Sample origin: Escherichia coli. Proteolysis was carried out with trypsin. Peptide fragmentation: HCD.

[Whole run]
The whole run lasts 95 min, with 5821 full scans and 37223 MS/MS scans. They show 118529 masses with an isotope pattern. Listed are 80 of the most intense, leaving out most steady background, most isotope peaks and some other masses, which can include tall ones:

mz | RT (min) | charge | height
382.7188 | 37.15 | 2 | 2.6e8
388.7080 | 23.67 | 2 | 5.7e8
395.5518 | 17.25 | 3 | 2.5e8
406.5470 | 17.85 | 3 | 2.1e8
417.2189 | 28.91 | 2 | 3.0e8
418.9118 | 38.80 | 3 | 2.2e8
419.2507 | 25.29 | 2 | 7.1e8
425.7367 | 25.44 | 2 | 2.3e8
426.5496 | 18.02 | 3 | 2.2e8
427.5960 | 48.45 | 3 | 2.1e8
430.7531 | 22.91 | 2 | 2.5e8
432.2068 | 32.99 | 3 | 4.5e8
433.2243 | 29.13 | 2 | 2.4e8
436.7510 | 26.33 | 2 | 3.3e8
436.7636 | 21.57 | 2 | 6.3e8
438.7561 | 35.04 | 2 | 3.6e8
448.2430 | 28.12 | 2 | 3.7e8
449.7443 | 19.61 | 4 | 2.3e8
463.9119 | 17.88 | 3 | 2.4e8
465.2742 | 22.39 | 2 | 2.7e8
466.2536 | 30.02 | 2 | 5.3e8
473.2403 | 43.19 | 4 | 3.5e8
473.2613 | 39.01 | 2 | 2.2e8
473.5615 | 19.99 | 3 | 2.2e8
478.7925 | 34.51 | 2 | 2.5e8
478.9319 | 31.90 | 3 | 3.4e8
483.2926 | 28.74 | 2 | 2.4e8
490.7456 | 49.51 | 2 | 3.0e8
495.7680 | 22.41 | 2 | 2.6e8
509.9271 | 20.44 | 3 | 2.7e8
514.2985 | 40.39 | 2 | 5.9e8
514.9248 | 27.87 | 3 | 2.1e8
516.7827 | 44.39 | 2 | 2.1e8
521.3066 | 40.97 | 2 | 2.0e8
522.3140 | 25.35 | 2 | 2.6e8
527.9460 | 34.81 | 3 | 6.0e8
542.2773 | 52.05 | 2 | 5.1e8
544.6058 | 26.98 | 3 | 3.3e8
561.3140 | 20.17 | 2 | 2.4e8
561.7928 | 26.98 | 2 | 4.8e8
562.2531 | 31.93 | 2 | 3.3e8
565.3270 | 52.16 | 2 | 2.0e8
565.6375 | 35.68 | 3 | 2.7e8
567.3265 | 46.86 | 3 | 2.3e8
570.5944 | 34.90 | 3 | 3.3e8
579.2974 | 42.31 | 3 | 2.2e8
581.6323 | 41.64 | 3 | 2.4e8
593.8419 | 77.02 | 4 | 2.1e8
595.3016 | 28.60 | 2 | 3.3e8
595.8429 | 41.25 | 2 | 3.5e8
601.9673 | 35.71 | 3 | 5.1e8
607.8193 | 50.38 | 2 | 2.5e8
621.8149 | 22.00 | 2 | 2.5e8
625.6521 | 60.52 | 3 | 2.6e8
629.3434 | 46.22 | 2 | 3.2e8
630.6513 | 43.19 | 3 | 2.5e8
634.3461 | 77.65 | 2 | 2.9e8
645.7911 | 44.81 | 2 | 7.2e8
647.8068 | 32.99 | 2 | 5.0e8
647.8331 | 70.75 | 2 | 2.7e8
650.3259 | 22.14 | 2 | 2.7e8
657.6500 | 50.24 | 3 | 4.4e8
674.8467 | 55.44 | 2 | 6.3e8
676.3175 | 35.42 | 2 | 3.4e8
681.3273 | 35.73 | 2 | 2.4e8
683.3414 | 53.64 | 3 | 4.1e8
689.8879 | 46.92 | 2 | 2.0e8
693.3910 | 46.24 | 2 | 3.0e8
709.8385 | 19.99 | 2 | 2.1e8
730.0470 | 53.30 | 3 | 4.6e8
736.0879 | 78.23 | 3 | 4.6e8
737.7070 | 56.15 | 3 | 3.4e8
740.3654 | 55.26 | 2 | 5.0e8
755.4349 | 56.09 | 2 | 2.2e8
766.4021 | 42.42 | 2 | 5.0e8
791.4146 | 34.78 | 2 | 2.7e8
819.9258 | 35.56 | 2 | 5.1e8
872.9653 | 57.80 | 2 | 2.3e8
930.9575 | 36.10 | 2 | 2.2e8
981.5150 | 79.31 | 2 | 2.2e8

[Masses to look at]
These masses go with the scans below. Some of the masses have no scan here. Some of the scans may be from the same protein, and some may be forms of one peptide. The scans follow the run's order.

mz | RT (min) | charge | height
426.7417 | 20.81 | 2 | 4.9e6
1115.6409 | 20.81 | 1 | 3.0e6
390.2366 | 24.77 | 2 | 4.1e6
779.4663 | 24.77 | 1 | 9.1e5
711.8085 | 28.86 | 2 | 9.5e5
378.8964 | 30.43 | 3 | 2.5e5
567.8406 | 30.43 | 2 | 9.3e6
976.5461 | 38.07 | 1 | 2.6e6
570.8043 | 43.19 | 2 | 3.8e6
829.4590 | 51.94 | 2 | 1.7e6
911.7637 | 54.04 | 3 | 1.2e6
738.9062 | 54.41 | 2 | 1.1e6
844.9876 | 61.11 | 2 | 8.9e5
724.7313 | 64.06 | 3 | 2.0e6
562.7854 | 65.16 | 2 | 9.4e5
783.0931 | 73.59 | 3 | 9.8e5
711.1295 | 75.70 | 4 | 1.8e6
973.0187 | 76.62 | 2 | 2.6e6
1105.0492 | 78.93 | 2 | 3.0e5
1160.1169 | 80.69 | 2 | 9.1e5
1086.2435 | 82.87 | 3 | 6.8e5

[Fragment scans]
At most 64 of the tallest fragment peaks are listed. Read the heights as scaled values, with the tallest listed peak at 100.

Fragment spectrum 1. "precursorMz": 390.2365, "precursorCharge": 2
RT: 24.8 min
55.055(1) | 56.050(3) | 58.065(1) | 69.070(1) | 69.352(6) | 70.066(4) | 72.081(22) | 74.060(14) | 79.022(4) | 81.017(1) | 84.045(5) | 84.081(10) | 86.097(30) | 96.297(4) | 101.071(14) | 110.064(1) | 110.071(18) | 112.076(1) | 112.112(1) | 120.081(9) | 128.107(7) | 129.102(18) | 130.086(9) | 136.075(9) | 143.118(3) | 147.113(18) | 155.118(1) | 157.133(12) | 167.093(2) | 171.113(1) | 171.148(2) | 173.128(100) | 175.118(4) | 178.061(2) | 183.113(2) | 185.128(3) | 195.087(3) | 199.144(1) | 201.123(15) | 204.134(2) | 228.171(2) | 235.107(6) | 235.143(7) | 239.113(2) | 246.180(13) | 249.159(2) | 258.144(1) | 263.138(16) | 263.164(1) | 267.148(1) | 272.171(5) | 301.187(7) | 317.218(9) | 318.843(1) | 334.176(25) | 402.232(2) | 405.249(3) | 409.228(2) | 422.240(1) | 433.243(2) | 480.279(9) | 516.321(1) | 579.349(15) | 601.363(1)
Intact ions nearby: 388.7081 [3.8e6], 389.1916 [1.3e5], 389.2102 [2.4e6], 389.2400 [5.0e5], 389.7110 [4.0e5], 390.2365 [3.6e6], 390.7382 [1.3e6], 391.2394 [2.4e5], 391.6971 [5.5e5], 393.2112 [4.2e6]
Annotated peaks:
147.113 y1 +K
246.180 y2 +V
317.218 y3 +A
480.279 y4 +Y
579.349 y5 +V
201.123 b2 +TV
129.102 y1-H2O
130.086 y1-NH3
228.171 y2-H2O
183.113 b2-H2O
74.060 a1
173.128 a2
143.118 int AV-CO
171.113 int AV
171.148 int VV-CO
199.144 int VV
235.107 int YA
235.143 int VY-CO
263.138 int VY
334.176 int VYA
433.243 int VVYA
72.081 V immonium
84.081 K-NH3 immonium
136.075 Y immonium
Potential peptides:
* TVVYAVK (confidence 0.99)
Source protein: NAD-dependent dihydropyrimidine dehydrogenase subunit PreT (preT, P76440)

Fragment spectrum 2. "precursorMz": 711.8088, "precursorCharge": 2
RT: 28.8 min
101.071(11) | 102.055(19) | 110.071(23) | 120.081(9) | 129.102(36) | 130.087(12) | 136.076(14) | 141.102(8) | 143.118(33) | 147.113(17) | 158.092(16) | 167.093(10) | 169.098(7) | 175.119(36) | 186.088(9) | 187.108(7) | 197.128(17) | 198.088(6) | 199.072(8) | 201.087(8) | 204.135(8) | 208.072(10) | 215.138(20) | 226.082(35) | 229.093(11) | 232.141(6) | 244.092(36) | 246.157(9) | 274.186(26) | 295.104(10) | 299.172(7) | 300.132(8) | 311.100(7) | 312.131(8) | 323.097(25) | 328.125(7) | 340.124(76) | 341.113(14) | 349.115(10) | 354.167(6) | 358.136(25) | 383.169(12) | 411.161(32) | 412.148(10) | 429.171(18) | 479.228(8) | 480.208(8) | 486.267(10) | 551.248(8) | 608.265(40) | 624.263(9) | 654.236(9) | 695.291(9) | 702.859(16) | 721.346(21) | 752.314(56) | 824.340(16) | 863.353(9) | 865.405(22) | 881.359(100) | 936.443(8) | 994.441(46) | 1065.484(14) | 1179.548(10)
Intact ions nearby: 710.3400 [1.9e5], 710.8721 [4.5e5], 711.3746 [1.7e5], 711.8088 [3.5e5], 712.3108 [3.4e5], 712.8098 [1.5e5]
Annotated peaks:
175.119 y1 +R
246.157 y2 +A
654.236 y3 +C(+305.07)
824.340 y5 +AV
881.359 y6 +G
994.441 y7 +L
1065.484 y8 +A
1179.548 y9 +N
244.092 b2 +EN
358.136 b3 +N
429.171 b4 +A
158.092 y1-NH3
226.082 b2-H2O
340.124 b3-H2O
341.113 b3-NH3
411.161 b4-H2O
412.148 b4-NH3
102.055 a1
186.088 int NA
229.093 int NN
299.172 int NAL
300.132 int NNA
Potential peptides:
* ENNALGAVC(+305.07)AR (confidence 0.90)
Source protein: NAD-dependent dihydropyrimidine dehydrogenase subunit PreT (preT, P76440)

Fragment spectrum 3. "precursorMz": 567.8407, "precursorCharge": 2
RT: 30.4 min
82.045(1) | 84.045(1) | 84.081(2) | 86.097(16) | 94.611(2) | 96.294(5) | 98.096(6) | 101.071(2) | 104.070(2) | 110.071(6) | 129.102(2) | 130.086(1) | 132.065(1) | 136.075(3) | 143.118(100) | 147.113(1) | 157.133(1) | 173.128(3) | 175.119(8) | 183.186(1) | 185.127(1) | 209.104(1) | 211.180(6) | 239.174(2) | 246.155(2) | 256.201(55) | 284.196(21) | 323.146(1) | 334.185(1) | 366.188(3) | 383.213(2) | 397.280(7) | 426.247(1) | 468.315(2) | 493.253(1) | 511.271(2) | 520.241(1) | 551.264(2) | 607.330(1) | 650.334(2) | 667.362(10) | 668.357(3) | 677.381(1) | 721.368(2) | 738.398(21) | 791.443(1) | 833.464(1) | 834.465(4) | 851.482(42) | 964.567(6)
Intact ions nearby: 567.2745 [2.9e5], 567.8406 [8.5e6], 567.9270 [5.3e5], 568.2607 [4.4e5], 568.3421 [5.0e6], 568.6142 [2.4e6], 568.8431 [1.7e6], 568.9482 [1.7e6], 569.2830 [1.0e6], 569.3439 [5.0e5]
Annotated peaks:
175.119 y1 +R
246.155 y2 +A
383.213 y3 +H
511.271 y4 +Q
667.362 y6 +VG
334.185 y6++
738.398 y7 +A
851.482 y8 +L
426.247 y8++
964.567 y9 +I
284.196 b2 +(+57.02)-II
397.280 b3 +L
468.315 b4 +A
366.188 y3-NH3
551.264 y5-NH3
650.334 y6-NH3
721.368 y7-NH3
143.118 a1
256.201 a2
157.133 int LA-CO
185.127 int LA
209.104 int HA
323.146 int GQH
84.045 Q-NH3 immonium
86.097 L/I immonium
101.071 Q immonium
110.071 H immonium
Potential peptides:
* (+57.02)-IILAVGQHAR (confidence 0.85)
* something else (confidence 0.15)
Source protein: NAD-dependent dihydropyrimidine dehydrogenase subunit PreT (preT, P76440)

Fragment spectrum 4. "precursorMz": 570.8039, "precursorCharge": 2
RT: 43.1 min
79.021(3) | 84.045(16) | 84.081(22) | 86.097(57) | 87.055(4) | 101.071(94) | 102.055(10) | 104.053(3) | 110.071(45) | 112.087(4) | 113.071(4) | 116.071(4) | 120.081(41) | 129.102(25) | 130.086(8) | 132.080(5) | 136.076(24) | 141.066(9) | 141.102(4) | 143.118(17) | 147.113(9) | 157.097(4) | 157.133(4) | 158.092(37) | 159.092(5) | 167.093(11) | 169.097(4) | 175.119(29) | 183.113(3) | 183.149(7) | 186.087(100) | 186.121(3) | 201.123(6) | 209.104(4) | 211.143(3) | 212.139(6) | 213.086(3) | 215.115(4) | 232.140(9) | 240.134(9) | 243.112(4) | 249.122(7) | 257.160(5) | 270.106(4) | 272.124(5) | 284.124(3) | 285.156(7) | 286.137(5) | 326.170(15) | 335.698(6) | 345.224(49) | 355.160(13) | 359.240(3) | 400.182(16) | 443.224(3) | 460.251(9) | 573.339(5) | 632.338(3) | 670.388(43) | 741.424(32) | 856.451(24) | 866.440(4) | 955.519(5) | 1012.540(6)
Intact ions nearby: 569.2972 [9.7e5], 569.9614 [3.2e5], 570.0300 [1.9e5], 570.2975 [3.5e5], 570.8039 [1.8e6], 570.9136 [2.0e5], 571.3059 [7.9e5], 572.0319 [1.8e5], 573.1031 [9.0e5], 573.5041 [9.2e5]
Annotated peaks:
175.119 y1 +R
232.140 y2 +G
345.224 y3 +I
460.251 y4 +D
573.339 y5 +I
670.388 y6 +P
335.698 y6++
741.424 y7 +A
856.451 y8 +D
955.519 y9 +V
1012.540 y10 +G
186.087 b2 +(+57.02)-AG
285.156 b3 +V
400.182 b4 +D
215.115 y2-NH3
443.224 y4-NH3
101.071 a1
158.092 a2
257.160 a3
129.102 int GV-CO
141.102 int AP-CO
157.097 int GV
169.097 int AP
183.149 int PI-CO
211.143 int PI
272.124 int GVD
284.124 int DAP
286.137 int VDA
326.170 int PID
86.097 L/I immonium
112.087 R-NH3 immonium
Potential peptides:
* (+57.02)-AGVDAPIDIGR (confidence 0.85)
* something else (confidence 0.15)
Source protein: NAD-dependent dihydropyrimidine dehydrogenase subunit PreT (preT, P76440)

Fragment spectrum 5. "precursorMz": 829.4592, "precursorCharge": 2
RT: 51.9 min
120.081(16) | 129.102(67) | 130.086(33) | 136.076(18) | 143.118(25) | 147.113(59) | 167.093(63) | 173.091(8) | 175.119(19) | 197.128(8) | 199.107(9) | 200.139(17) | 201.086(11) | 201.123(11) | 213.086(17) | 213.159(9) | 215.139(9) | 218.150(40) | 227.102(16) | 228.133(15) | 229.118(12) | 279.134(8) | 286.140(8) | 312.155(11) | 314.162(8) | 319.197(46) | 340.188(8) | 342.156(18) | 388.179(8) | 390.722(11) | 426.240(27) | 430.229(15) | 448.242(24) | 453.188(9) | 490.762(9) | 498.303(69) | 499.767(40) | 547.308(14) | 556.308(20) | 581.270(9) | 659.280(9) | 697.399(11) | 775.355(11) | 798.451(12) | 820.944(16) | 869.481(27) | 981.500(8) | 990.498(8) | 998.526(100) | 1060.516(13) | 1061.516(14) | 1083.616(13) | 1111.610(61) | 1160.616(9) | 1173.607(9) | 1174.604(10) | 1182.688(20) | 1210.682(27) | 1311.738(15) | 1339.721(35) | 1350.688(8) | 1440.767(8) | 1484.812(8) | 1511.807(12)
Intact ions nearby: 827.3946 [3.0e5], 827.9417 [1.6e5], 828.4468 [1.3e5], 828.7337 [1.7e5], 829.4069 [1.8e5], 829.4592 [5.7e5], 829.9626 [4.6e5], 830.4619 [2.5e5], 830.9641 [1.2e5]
Annotated peaks:
147.113 y1 +K
448.242 y4 +VSD
1160.616 y11
213.159 b2 +VL
498.303 b4 +ER
869.481 b8
1210.682 b11 +DLI
1511.807 b14 +VSD
129.102 y1-H2O
130.086 y1-NH3
430.229 y4-H2O
426.240 b8-H2O++
1182.688 a11
820.944 prec-NH3++
286.140 int AVD
Potential peptides:
* VLERSNAVDLIVSDK (confidence 0.90)
Source protein: L-aspartate oxidase (nadB, P10902)

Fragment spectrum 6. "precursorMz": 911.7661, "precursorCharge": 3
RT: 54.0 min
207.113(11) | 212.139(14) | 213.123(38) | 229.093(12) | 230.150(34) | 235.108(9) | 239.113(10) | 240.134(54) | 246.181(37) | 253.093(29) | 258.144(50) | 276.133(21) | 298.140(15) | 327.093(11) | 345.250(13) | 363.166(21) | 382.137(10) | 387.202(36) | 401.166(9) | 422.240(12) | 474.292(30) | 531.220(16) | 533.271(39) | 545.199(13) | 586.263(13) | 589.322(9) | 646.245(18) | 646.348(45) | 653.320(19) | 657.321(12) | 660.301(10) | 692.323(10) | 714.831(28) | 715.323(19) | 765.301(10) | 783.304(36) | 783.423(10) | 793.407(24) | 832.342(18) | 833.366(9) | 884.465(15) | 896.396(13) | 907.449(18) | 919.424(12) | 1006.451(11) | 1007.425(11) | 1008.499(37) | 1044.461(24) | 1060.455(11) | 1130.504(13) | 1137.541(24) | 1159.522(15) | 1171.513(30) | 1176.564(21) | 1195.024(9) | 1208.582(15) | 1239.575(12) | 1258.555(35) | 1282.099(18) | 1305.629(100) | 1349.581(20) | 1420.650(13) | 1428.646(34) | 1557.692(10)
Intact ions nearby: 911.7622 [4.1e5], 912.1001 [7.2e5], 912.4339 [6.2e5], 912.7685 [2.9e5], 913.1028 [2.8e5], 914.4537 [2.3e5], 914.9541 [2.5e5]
Annotated peaks:
246.181 y2 +VK
345.250 y3 +V
474.292 y4 +E
589.322 y5 +D
793.407 y7 +FG
907.449 y8 +N
1008.499 y9 +T
1137.541 y10 +E
1208.582 y11 +A
1305.629 y12 +P
653.320 y12++
1420.650 y13 +D
1557.692 y14 +H
1282.099 y22++
258.144 b2 +(+57.02)-IS
533.271 b4 +FQ
646.348 b5 +I
783.423 b6 +H
884.465 b7 +T
1176.564 b9 +YE
657.321 b10++ +H
1428.646 b11 +D
714.831 b11++
1044.461 b17++
1130.504 b19++ +GD
1195.024 b20++ +E
240.134 b2-H2O
387.202 b3-H2O
1159.522 b9-NH3
230.150 a2
207.113 int SF-CO
235.108 int SF
239.113 int HT
253.093 int HD
276.133 int FQ
298.140 int PAE
363.166 int SFQ
382.137 int EHD
401.166 int GDEV
531.220 int HTYE
545.199 int YEHD
660.301 int PAETNF
Potential peptides:
* (+57.02)-ISFQIHTYEHDPAETNFGDEVVK (confidence 0.85)
* something else (confidence 0.15)
Source protein: Cys-tRNA(Pro)/Cys-tRNA(Cys) deacylase YbaK (ybaK, P0AAR3)

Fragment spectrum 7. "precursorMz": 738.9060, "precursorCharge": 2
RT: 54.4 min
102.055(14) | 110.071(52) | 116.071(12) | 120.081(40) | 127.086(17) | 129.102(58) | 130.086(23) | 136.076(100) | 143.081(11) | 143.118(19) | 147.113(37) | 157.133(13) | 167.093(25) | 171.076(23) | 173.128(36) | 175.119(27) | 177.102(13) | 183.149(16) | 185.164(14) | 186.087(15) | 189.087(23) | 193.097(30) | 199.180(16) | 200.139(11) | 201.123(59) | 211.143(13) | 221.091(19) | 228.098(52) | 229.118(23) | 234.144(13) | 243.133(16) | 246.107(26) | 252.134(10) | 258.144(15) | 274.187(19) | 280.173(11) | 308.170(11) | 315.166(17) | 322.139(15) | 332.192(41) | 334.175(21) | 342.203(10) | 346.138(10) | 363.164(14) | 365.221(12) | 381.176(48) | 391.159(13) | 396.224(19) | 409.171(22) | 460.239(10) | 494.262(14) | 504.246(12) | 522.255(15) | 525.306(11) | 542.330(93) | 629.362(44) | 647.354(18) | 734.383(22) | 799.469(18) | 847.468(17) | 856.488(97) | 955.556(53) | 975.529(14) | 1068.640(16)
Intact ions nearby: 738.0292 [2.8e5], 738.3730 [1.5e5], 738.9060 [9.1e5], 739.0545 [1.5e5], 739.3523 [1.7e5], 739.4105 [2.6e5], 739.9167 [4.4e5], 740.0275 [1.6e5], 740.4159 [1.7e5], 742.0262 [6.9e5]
Annotated peaks:
147.113 y1 +K
332.192 y3 +GQ
542.330 y5 +PL
629.362 y6 +S
799.469 y8 +GI
856.488 y9 +G
955.556 y10 +V
1068.640 y11 +L
189.087 b2 +ST
246.107 b3 +G
409.171 b4 +Y
522.255 b5 +L
129.102 y1-H2O
130.086 y1-NH3
258.144 y2-NH3
315.166 y3-NH3
525.306 y5-NH3
171.076 b2-H2O
228.098 b3-H2O
391.159 b4-H2O
504.246 b5-H2O
381.176 a4
494.262 a5
173.128 int IS-CO
183.149 int PL-CO
186.087 int GQ
193.097 int GY-CO
201.123 int IS
211.143 int PL
221.091 int GY
322.139 int TGY
334.175 int GYL
396.224 int PLGQ
136.076 Y immonium
Potential peptides:
* STGYLVGGISPLGQK (confidence 0.99)
Source protein: Cys-tRNA(Pro)/Cys-tRNA(Cys) deacylase YbaK (ybaK, P0AAR3)

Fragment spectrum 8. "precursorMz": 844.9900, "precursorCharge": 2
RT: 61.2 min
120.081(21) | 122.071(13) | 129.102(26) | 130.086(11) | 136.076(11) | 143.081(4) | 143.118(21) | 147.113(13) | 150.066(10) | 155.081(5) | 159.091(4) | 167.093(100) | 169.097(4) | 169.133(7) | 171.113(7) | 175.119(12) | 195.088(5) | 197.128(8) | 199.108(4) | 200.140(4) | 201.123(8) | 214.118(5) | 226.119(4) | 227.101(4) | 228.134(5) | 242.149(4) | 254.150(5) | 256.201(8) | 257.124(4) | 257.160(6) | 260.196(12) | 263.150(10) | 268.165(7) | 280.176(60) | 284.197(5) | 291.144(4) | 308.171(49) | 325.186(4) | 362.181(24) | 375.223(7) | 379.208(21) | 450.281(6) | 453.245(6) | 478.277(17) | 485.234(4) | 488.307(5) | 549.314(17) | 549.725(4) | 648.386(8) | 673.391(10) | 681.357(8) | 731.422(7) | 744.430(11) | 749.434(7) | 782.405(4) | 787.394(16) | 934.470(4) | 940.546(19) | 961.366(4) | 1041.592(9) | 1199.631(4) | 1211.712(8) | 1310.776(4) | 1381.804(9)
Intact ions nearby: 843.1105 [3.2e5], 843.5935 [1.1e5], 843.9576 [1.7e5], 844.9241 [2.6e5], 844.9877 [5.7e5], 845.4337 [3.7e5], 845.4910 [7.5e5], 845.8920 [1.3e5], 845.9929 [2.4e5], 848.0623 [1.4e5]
Annotated peaks:
147.113 y1 +K
260.196 y2 +L
375.223 y3 +D
488.307 y4 +L
673.391 y6 +GQ
744.430 y7 +A
940.546 y9 +PV
1041.592 y10 +T
1310.776 y13 +VAV
1381.804 y14 +A
195.088 b1 +(+57.02)-H
308.171 b2 +L
379.208 b3 +A
478.277 b4 +V
549.314 b5 +A
648.386 b6 +V
749.434 b7 +T
129.102 y1-H2O
130.086 y1-NH3
731.422 b7-H2O
167.093 a1
280.176 a2
450.281 a4
143.118 int AV-CO
169.133 int PV-CO
171.113 int AV
197.128 int PV
199.108 int TP
201.123 int VT
228.134 int VAG
242.149 int QL
257.124 int AGQ
268.165 int PVA
284.197 int LAV
325.186 int PVAG
453.245 int PVAGQ
Potential peptides:
* (+57.02)-HLAVAVTPVAGQLDLK (confidence 0.60)
* H(+57.02)LAVAVTPVAGQLDLK (confidence 0.25)
Too few site-determining ions to place the modification firmly.
Source protein: Cys-tRNA(Pro)/Cys-tRNA(Cys) deacylase YbaK (ybaK, P0AAR3)

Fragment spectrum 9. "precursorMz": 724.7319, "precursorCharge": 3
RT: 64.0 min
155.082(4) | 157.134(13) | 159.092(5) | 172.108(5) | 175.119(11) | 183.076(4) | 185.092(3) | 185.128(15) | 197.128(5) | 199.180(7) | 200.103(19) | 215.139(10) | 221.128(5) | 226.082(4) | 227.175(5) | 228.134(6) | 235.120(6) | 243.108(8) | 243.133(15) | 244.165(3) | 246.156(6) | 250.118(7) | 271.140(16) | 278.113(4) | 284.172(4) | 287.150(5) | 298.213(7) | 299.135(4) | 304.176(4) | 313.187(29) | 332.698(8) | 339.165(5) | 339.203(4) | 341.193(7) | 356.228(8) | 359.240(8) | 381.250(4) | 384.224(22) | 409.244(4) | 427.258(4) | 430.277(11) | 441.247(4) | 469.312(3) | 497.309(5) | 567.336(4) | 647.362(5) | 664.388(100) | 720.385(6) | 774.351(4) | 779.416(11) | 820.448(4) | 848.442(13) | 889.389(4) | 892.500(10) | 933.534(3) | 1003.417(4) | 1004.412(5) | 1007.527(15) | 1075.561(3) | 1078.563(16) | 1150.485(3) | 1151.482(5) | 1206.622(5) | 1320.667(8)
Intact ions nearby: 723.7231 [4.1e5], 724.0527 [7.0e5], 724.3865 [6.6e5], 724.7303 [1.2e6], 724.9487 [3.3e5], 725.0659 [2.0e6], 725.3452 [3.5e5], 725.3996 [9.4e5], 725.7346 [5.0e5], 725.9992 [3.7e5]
Annotated peaks:
175.119 y1 +R
246.156 y2 +A
359.240 y3 +L
430.277 y4 +A
567.336 y5 +H
284.172 y5++
664.388 y6 +P
332.698 y6++
779.416 y7 +D
892.500 y8 +L
1007.527 y9 +D
1078.563 y10 +A
1206.622 y11 +Q
1320.667 y12 +N
185.128 b2 +IA
313.187 b3 +Q
384.224 b4 +A
497.309 b5 +I
647.362 y6-NH3
157.134 a2
356.228 a4
469.312 a5
172.108 int AQ-CO
199.180 int II-CO
200.103 int AQ
215.139 int IE-CO
227.175 int II
228.134 int LN
235.120 int PH
243.108 int NQ
243.133 int IE
271.140 int AQA
298.213 int AII
427.258 int AIIE
Potential peptides:
* IAQAIIELNQADLDPHALAR (confidence 0.99)
Source protein: Fructose-1-phosphate phosphatase YqaB (yqaB, P77475)

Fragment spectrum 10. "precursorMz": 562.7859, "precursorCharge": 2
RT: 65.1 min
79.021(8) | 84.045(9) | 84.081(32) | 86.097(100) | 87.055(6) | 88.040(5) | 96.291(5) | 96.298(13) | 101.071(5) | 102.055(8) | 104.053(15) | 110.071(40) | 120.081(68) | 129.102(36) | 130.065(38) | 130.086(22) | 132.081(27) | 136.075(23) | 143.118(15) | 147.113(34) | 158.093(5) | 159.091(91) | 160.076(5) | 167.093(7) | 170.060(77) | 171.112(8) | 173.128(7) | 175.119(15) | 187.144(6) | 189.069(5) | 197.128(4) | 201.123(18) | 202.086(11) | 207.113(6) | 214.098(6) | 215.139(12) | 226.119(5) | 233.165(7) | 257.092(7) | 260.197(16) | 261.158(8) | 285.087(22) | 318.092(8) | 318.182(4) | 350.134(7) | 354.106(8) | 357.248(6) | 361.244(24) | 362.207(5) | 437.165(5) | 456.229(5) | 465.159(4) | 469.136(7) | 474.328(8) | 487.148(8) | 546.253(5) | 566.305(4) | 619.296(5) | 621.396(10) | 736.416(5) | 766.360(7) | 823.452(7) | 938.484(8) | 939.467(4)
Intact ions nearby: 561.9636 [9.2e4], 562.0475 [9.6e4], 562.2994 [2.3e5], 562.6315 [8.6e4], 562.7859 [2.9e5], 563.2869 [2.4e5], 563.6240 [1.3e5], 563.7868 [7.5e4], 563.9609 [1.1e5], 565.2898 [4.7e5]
Annotated peaks:
147.113 y1 +K
260.197 y2 +L
361.244 y3 +T
474.328 y4 +L
621.396 y5 +F
736.416 y6 +D
823.452 y7 +S
938.484 y8 +D
129.102 y1-H2O
130.086 y1-NH3
318.092 int DSD
350.134 int SDF
362.207 int FLT
465.159 int DSDF
84.081 K-NH3 immonium
86.097 L/I immonium
88.040 D immonium
120.081 F immonium
159.091 W immonium
Potential peptides:
* WDSDFLTLK (confidence 0.99)
Source protein: Uncharacterized oxidoreductase YdgJ (ydgJ, P77376)

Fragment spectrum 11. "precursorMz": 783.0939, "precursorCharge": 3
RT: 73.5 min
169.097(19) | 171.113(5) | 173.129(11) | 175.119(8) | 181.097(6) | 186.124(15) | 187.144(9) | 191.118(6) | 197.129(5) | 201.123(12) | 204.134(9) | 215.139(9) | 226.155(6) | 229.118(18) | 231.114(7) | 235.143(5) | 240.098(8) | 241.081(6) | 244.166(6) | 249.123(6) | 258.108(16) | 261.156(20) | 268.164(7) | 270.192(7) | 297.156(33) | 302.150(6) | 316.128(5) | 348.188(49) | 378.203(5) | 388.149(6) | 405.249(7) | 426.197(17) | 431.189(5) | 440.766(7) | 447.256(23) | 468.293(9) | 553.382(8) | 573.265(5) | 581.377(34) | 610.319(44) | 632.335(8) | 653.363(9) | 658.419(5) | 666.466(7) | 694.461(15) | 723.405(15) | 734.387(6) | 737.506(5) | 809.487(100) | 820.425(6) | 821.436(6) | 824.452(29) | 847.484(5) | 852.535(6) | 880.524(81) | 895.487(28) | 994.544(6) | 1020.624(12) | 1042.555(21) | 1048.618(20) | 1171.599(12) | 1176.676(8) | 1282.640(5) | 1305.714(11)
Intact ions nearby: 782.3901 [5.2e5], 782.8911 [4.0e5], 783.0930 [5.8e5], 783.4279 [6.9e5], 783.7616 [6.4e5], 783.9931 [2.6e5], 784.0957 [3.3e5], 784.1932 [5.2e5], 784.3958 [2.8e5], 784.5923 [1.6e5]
Annotated peaks:
204.134 y2 +GK
261.156 y3 +G
348.188 y4 +S
447.256 y5 +V
610.319 y6 +Y
723.405 y7 +I
824.452 y8 +T
895.487 y9 +A
1042.555 y10 +F
1171.599 y11 +E
270.192 b2 +RL
468.293 b4 +PT
581.377 b5 +I
694.461 b6 +I
809.487 b7 +D
405.249 b7++
880.524 b8 +A
440.766 b8++
1048.618 b10 +PA
1176.676 b11 +Q
1305.714 b12 +E
653.363 b12++
186.124 y2-H2O
1282.640 y12-NH3
175.119 b3-H2O++
553.382 a5
666.466 a6
852.535 a8
1020.624 a10
169.097 int AP
187.144 int TI-CO
197.129 int TI-H2O
201.123 int ID-CO
215.139 int TI
229.118 int ID
240.098 int QE-H2O
258.108 int QE
297.156 int PAQ
378.203 int TIY
426.197 int PAQE
573.265 int PAQEF
Potential peptides:
* RLPTIIDAPAQEFATIYVSGGK (confidence 0.99)
Source protein: Cys-tRNA(Pro)/Cys-tRNA(Cys) deacylase YbaK (ybaK, P0AAR3)

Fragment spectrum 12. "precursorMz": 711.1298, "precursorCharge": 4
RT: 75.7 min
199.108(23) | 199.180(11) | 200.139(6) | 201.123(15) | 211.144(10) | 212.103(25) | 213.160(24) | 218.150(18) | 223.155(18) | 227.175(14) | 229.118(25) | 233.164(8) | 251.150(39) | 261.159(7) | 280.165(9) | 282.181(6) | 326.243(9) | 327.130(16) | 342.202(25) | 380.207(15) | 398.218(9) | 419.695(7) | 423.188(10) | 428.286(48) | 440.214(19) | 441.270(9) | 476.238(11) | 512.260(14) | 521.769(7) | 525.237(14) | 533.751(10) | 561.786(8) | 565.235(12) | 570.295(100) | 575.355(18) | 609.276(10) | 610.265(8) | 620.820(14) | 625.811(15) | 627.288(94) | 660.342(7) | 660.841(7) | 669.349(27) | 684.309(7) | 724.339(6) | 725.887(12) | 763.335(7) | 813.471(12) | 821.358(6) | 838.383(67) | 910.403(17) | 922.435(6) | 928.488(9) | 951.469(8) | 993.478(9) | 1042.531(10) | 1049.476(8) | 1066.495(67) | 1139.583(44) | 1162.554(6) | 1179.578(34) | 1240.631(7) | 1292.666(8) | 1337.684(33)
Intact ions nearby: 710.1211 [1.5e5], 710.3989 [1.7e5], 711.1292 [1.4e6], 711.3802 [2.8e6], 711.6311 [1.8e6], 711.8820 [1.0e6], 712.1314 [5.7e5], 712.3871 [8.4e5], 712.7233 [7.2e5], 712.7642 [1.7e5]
Annotated peaks:
218.150 y2 +AK
428.286 y4 +PL
575.355 y5 +F
928.488 y8 +DTH
1042.531 y9 +N
521.769 y9++
1139.583 y10 +P
570.295 y10++
1240.631 y11 +T
620.820 y11++
1337.684 y12 +P
669.349 y12++
725.887 y13++ +I
251.150 b2 +HL
398.218 b3 +F
512.260 b4 +N
627.288 b5 +D
724.339 b6 +P
838.383 b7 +N
419.695 b7++
951.469 b8 +I
476.238 b8++
1066.495 b9 +D
533.751 b9++
1179.578 b10 +L
1292.666 b11 +I
200.139 y2-H2O
201.123 y2-NH3
561.786 y10-NH3++
660.342 y12-H2O++
380.207 b3-H2O
609.276 b5-H2O
610.265 b5-NH3
821.358 b7-NH3
1049.476 b9-NH3
525.237 b9-NH3++
1162.554 b10-NH3
223.155 a2
199.108 int PT
199.180 int LI-CO
211.144 int IP
212.103 int PN
213.160 int IV
227.175 int LI
229.118 int ID
233.164 int LF-CO
261.159 int LF
282.181 int PLA
326.243 int LIV
327.130 int NDP
342.202 int IDL
440.214 int DPNI
441.270 int DLIV
565.235 int PNDTH
660.841 y12-H2O++ 13C
Potential peptides:
* HLFNDPNIDLIVIPTPNDTHFPLAK (confidence 0.99)
Source protein: Uncharacterized oxidoreductase YdgJ (ydgJ, P77376)

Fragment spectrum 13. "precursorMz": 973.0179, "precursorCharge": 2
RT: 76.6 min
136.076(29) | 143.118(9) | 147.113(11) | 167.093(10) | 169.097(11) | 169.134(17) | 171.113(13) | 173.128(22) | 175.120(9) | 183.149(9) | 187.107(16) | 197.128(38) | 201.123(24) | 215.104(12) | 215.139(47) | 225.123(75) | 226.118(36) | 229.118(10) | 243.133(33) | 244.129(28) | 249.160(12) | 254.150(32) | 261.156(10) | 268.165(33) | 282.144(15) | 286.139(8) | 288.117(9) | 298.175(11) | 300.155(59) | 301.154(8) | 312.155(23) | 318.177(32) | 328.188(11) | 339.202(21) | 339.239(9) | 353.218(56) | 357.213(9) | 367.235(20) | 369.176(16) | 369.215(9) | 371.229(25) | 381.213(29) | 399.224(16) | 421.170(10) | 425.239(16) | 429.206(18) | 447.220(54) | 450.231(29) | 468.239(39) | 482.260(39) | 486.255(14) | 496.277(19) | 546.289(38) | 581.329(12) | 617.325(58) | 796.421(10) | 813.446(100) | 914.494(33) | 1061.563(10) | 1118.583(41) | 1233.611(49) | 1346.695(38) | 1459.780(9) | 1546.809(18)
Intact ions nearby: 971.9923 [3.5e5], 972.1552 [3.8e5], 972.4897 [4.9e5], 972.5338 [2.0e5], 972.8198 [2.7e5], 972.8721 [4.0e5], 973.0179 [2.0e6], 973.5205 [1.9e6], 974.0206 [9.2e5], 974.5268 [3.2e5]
Annotated peaks:
147.113 y1 +K
261.156 y2 +N
318.177 y3 +G
447.220 y4 +E
546.289 y5 +V
617.325 y6 +A
813.446 y8 +PV
914.494 y9 +T
1061.563 y10 +F
1118.583 y11 +G
1233.611 y12 +D
1346.695 y13 +I
1459.780 y14 +I
1546.809 y15 +S
243.133 b2 +EL
300.155 b3 +G
399.224 b4 +V
486.255 b5 +S
244.129 y2-NH3
301.154 y3-NH3
429.206 y4-H2O
796.421 y8-NH3
225.123 b2-H2O
282.144 b3-H2O
381.213 b4-H2O
581.329 b6-H2O
215.139 a2
371.229 a4
143.118 int LG-CO
169.097 int VS-H2O
169.134 int PV-CO
171.113 int LG
173.128 int SI-CO
187.107 int VS
197.128 int PV
201.123 int SI
229.118 int ID
268.165 int PVA
286.139 int IDG
298.175 int TPV
357.213 int LGVS
367.235 int PVAV
369.215 int TPVA
421.170 int DGFT
496.277 int PVAVE
Potential peptides:
* ELGVSIIDGFTPVAVEGNK (confidence 0.99)
Source protein: NAD-dependent dihydropyrimidine dehydrogenase subunit PreT (preT, P76440)

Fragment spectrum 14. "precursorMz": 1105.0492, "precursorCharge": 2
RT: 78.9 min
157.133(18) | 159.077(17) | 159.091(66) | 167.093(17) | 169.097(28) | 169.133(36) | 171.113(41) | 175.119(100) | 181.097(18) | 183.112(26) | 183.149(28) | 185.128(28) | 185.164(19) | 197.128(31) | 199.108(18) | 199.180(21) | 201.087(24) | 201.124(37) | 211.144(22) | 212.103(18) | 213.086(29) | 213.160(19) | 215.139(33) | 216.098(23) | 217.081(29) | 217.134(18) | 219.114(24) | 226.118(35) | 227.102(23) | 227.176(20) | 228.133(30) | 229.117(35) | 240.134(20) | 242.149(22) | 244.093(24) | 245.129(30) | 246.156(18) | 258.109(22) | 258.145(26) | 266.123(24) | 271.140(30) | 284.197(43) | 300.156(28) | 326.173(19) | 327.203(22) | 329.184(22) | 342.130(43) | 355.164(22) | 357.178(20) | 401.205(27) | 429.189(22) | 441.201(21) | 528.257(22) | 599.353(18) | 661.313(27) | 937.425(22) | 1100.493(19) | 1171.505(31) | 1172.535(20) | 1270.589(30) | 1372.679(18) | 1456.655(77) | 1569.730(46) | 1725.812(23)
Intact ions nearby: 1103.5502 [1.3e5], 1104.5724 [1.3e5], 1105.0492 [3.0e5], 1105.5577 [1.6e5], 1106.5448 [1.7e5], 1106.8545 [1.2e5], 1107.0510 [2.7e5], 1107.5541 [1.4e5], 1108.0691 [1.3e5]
Annotated peaks:
175.119 y1 +R
661.313 y5
937.425 y7 +FE
1100.493 y8 +Y
1171.505 y9 +A
1270.589 y10 +V
1456.655 y12 +GE
1569.730 y13 +L
1725.812 y15 +GV
171.113 b2 +GL
284.197 b3 +L
258.109 int AEG
300.156 int LGE
327.203 int GVLG
357.178 int AEGV
Potential peptides:
* GLLAEGVLGEVAYFESHFDR (confidence 0.99)
Source protein: Uncharacterized oxidoreductase YdgJ (ydgJ, P77376)

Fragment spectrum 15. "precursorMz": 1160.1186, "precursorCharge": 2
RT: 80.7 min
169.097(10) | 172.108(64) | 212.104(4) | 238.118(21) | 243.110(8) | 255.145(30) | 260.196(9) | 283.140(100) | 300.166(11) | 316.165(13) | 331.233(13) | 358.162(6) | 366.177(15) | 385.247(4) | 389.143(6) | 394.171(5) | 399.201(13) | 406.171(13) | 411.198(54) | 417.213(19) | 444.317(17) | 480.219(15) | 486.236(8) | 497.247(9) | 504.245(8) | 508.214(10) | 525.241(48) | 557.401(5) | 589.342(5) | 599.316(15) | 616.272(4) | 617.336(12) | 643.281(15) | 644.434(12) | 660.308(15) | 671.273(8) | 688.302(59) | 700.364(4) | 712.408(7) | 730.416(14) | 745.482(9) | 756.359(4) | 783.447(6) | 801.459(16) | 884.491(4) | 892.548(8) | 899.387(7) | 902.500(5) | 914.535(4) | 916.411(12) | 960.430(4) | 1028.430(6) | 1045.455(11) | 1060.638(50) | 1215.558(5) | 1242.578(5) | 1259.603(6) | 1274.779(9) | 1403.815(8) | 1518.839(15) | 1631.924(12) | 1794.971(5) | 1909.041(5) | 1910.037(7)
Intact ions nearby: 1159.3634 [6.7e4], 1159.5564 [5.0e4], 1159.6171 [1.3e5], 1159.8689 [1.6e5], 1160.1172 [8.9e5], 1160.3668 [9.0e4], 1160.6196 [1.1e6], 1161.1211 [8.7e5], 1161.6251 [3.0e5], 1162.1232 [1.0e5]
Annotated peaks:
260.196 y2 +IK
331.233 y3 +A
444.317 y4 +L
557.401 y5 +L
644.434 y6 +S
745.482 y7 +T
892.548 y8 +F
1060.638 y10 +PA
1274.779 y12 +LT
1403.815 y13 +E
1518.839 y14 +D
1631.924 y15 +L
1794.971 y16 +Y
1909.041 y17 +N
283.140 b2 +(+57.02)-PQ
411.198 b3 +Q
525.241 b4 +N
688.302 b5 +Y
916.411 b7 +LD
1045.455 b8 +E
394.171 b3-NH3
508.214 b4-NH3
671.273 b5-NH3
899.387 b7-NH3
1028.430 b8-NH3
255.145 a2
497.247 a4
660.308 a5
169.097 int PA
243.110 int QN
316.165 int PAF
358.162 int LDE
385.247 int SLLA
406.171 int QNY
417.213 int TPAF
504.245 int PAFTS
1910.037 y17 13C
Potential peptides:
* (+57.02)-PQQNYLDELTPAFTSLLAIK (confidence 0.70)
* something else (confidence 0.30)
Source protein: NAD-dependent dihydropyrimidine dehydrogenase subunit PreT (preT, P76440), if the peptide is right

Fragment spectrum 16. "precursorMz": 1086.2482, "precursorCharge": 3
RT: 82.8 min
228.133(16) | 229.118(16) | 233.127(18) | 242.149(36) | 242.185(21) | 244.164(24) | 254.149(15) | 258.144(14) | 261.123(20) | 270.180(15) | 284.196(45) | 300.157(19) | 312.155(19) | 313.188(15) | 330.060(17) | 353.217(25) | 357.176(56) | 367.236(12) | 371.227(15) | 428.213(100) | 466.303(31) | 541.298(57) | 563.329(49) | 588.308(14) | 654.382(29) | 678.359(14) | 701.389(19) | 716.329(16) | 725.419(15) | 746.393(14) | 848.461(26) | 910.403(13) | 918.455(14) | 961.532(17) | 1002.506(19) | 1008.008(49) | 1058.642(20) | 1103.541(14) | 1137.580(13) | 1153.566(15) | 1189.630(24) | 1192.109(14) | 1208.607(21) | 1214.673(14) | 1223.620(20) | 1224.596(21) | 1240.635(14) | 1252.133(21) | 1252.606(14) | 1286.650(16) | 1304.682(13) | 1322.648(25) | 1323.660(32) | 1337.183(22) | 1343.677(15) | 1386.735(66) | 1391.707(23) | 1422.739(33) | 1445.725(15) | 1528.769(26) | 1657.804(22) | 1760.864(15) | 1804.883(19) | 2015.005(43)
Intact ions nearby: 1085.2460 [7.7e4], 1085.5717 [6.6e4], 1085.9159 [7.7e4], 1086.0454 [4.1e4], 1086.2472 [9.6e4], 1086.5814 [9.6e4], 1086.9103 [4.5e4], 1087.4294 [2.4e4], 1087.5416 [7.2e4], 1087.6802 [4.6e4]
Annotated peaks:
563.329 y4
678.359 y5 +D
848.461 y7 +AV
961.532 y8 +I
1304.682 y11 +DVE
1391.707 y12 +S
1528.769 y13 +H
1657.804 y14 +E
1804.883 y15 +F
2015.005 y17 +PL
1008.008 y17++
1208.607 y22++
1252.133 y23++ +S
1337.183 y25++ +GL
1386.735 y26++ +V
284.196 b3 +AVL
1286.650 y11-H2O
466.303 b5-H2O
258.144 int TVG
270.180 int VGL
371.227 int TVGL
Potential peptides:
* AVLVTVGLSSGSGLPLFEHSDVEIAVDFLQR at M+1 (confidence 0.99)
Source protein: NAD-dependent dihydropyrimidine dehydrogenase subunit PreT (preT, P76440)

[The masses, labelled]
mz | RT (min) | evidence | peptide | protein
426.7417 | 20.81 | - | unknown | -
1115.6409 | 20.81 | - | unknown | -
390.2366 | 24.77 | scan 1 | TVVYAVK | preT
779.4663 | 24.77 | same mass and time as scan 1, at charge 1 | TVVYAVK | preT
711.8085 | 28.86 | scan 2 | ENNALGAVC(+305.07)AR | preT
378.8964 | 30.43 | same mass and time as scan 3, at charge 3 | (+57.02)-IILAVGQHAR | preT
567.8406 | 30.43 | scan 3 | (+57.02)-IILAVGQHAR | preT
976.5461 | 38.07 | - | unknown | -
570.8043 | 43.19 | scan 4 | (+57.02)-AGVDAPIDIGR | preT
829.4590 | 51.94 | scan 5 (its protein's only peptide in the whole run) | VLERSNAVDLIVSDK | nadB (rests on one peptide)
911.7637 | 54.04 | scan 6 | (+57.02)-ISFQIHTYEHDPAETNFGDEVVK | ybaK
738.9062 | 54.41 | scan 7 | STGYLVGGISPLGQK | ybaK
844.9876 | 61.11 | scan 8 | (+57.02)-HLAVAVTPVAGQLDLK (site uncertain) | ybaK
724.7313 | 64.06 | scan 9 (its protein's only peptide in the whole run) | IAQAIIELNQADLDPHALAR | yqaB (rests on one peptide)
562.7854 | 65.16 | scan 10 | WDSDFLTLK | ydgJ
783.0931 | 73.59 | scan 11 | RLPTIIDAPAQEFATIYVSGGK | ybaK
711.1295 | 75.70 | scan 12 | HLFNDPNIDLIVIPTPNDTHFPLAK | ydgJ
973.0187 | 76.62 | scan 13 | ELGVSIIDGFTPVAVEGNK | preT
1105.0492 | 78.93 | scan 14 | GLLAEGVLGEVAYFESHFDR | ydgJ
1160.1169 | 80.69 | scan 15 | (+57.02)-PQQNYLDELTPAFTSLLAIK (uncertain) | preT, if the peptide is right
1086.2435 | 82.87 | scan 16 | AVLVTVGLSSGSGLPLFEHSDVEIAVDFLQR at M+1 | preT

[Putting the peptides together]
- Scans 1, 2, 3, 4, 13 and 16: 6 peptides of NAD-dependent dihydropyrimidine dehydrogenase subunit PreT (preT, P76440). These scans cover residues 65-75, 90-100, 212-242, 303-321, 340-349 and 387-393 of its 412 residues. Scan 15 may belong here too.
- Scans 6, 7, 8 and 11: 4 peptides of Cys-tRNA(Pro)/Cys-tRNA(Cys) deacylase YbaK (ybaK, P0AAR3). These scans cover residues 13-35, 58-73, 95-109 and 111-132 of its 159 residues.
- Scans 10, 12 and 14: 3 peptides of Uncharacterized oxidoreductase YdgJ (ydgJ, P77376). These scans cover residues 58-82 and 126-154 of its 346 residues.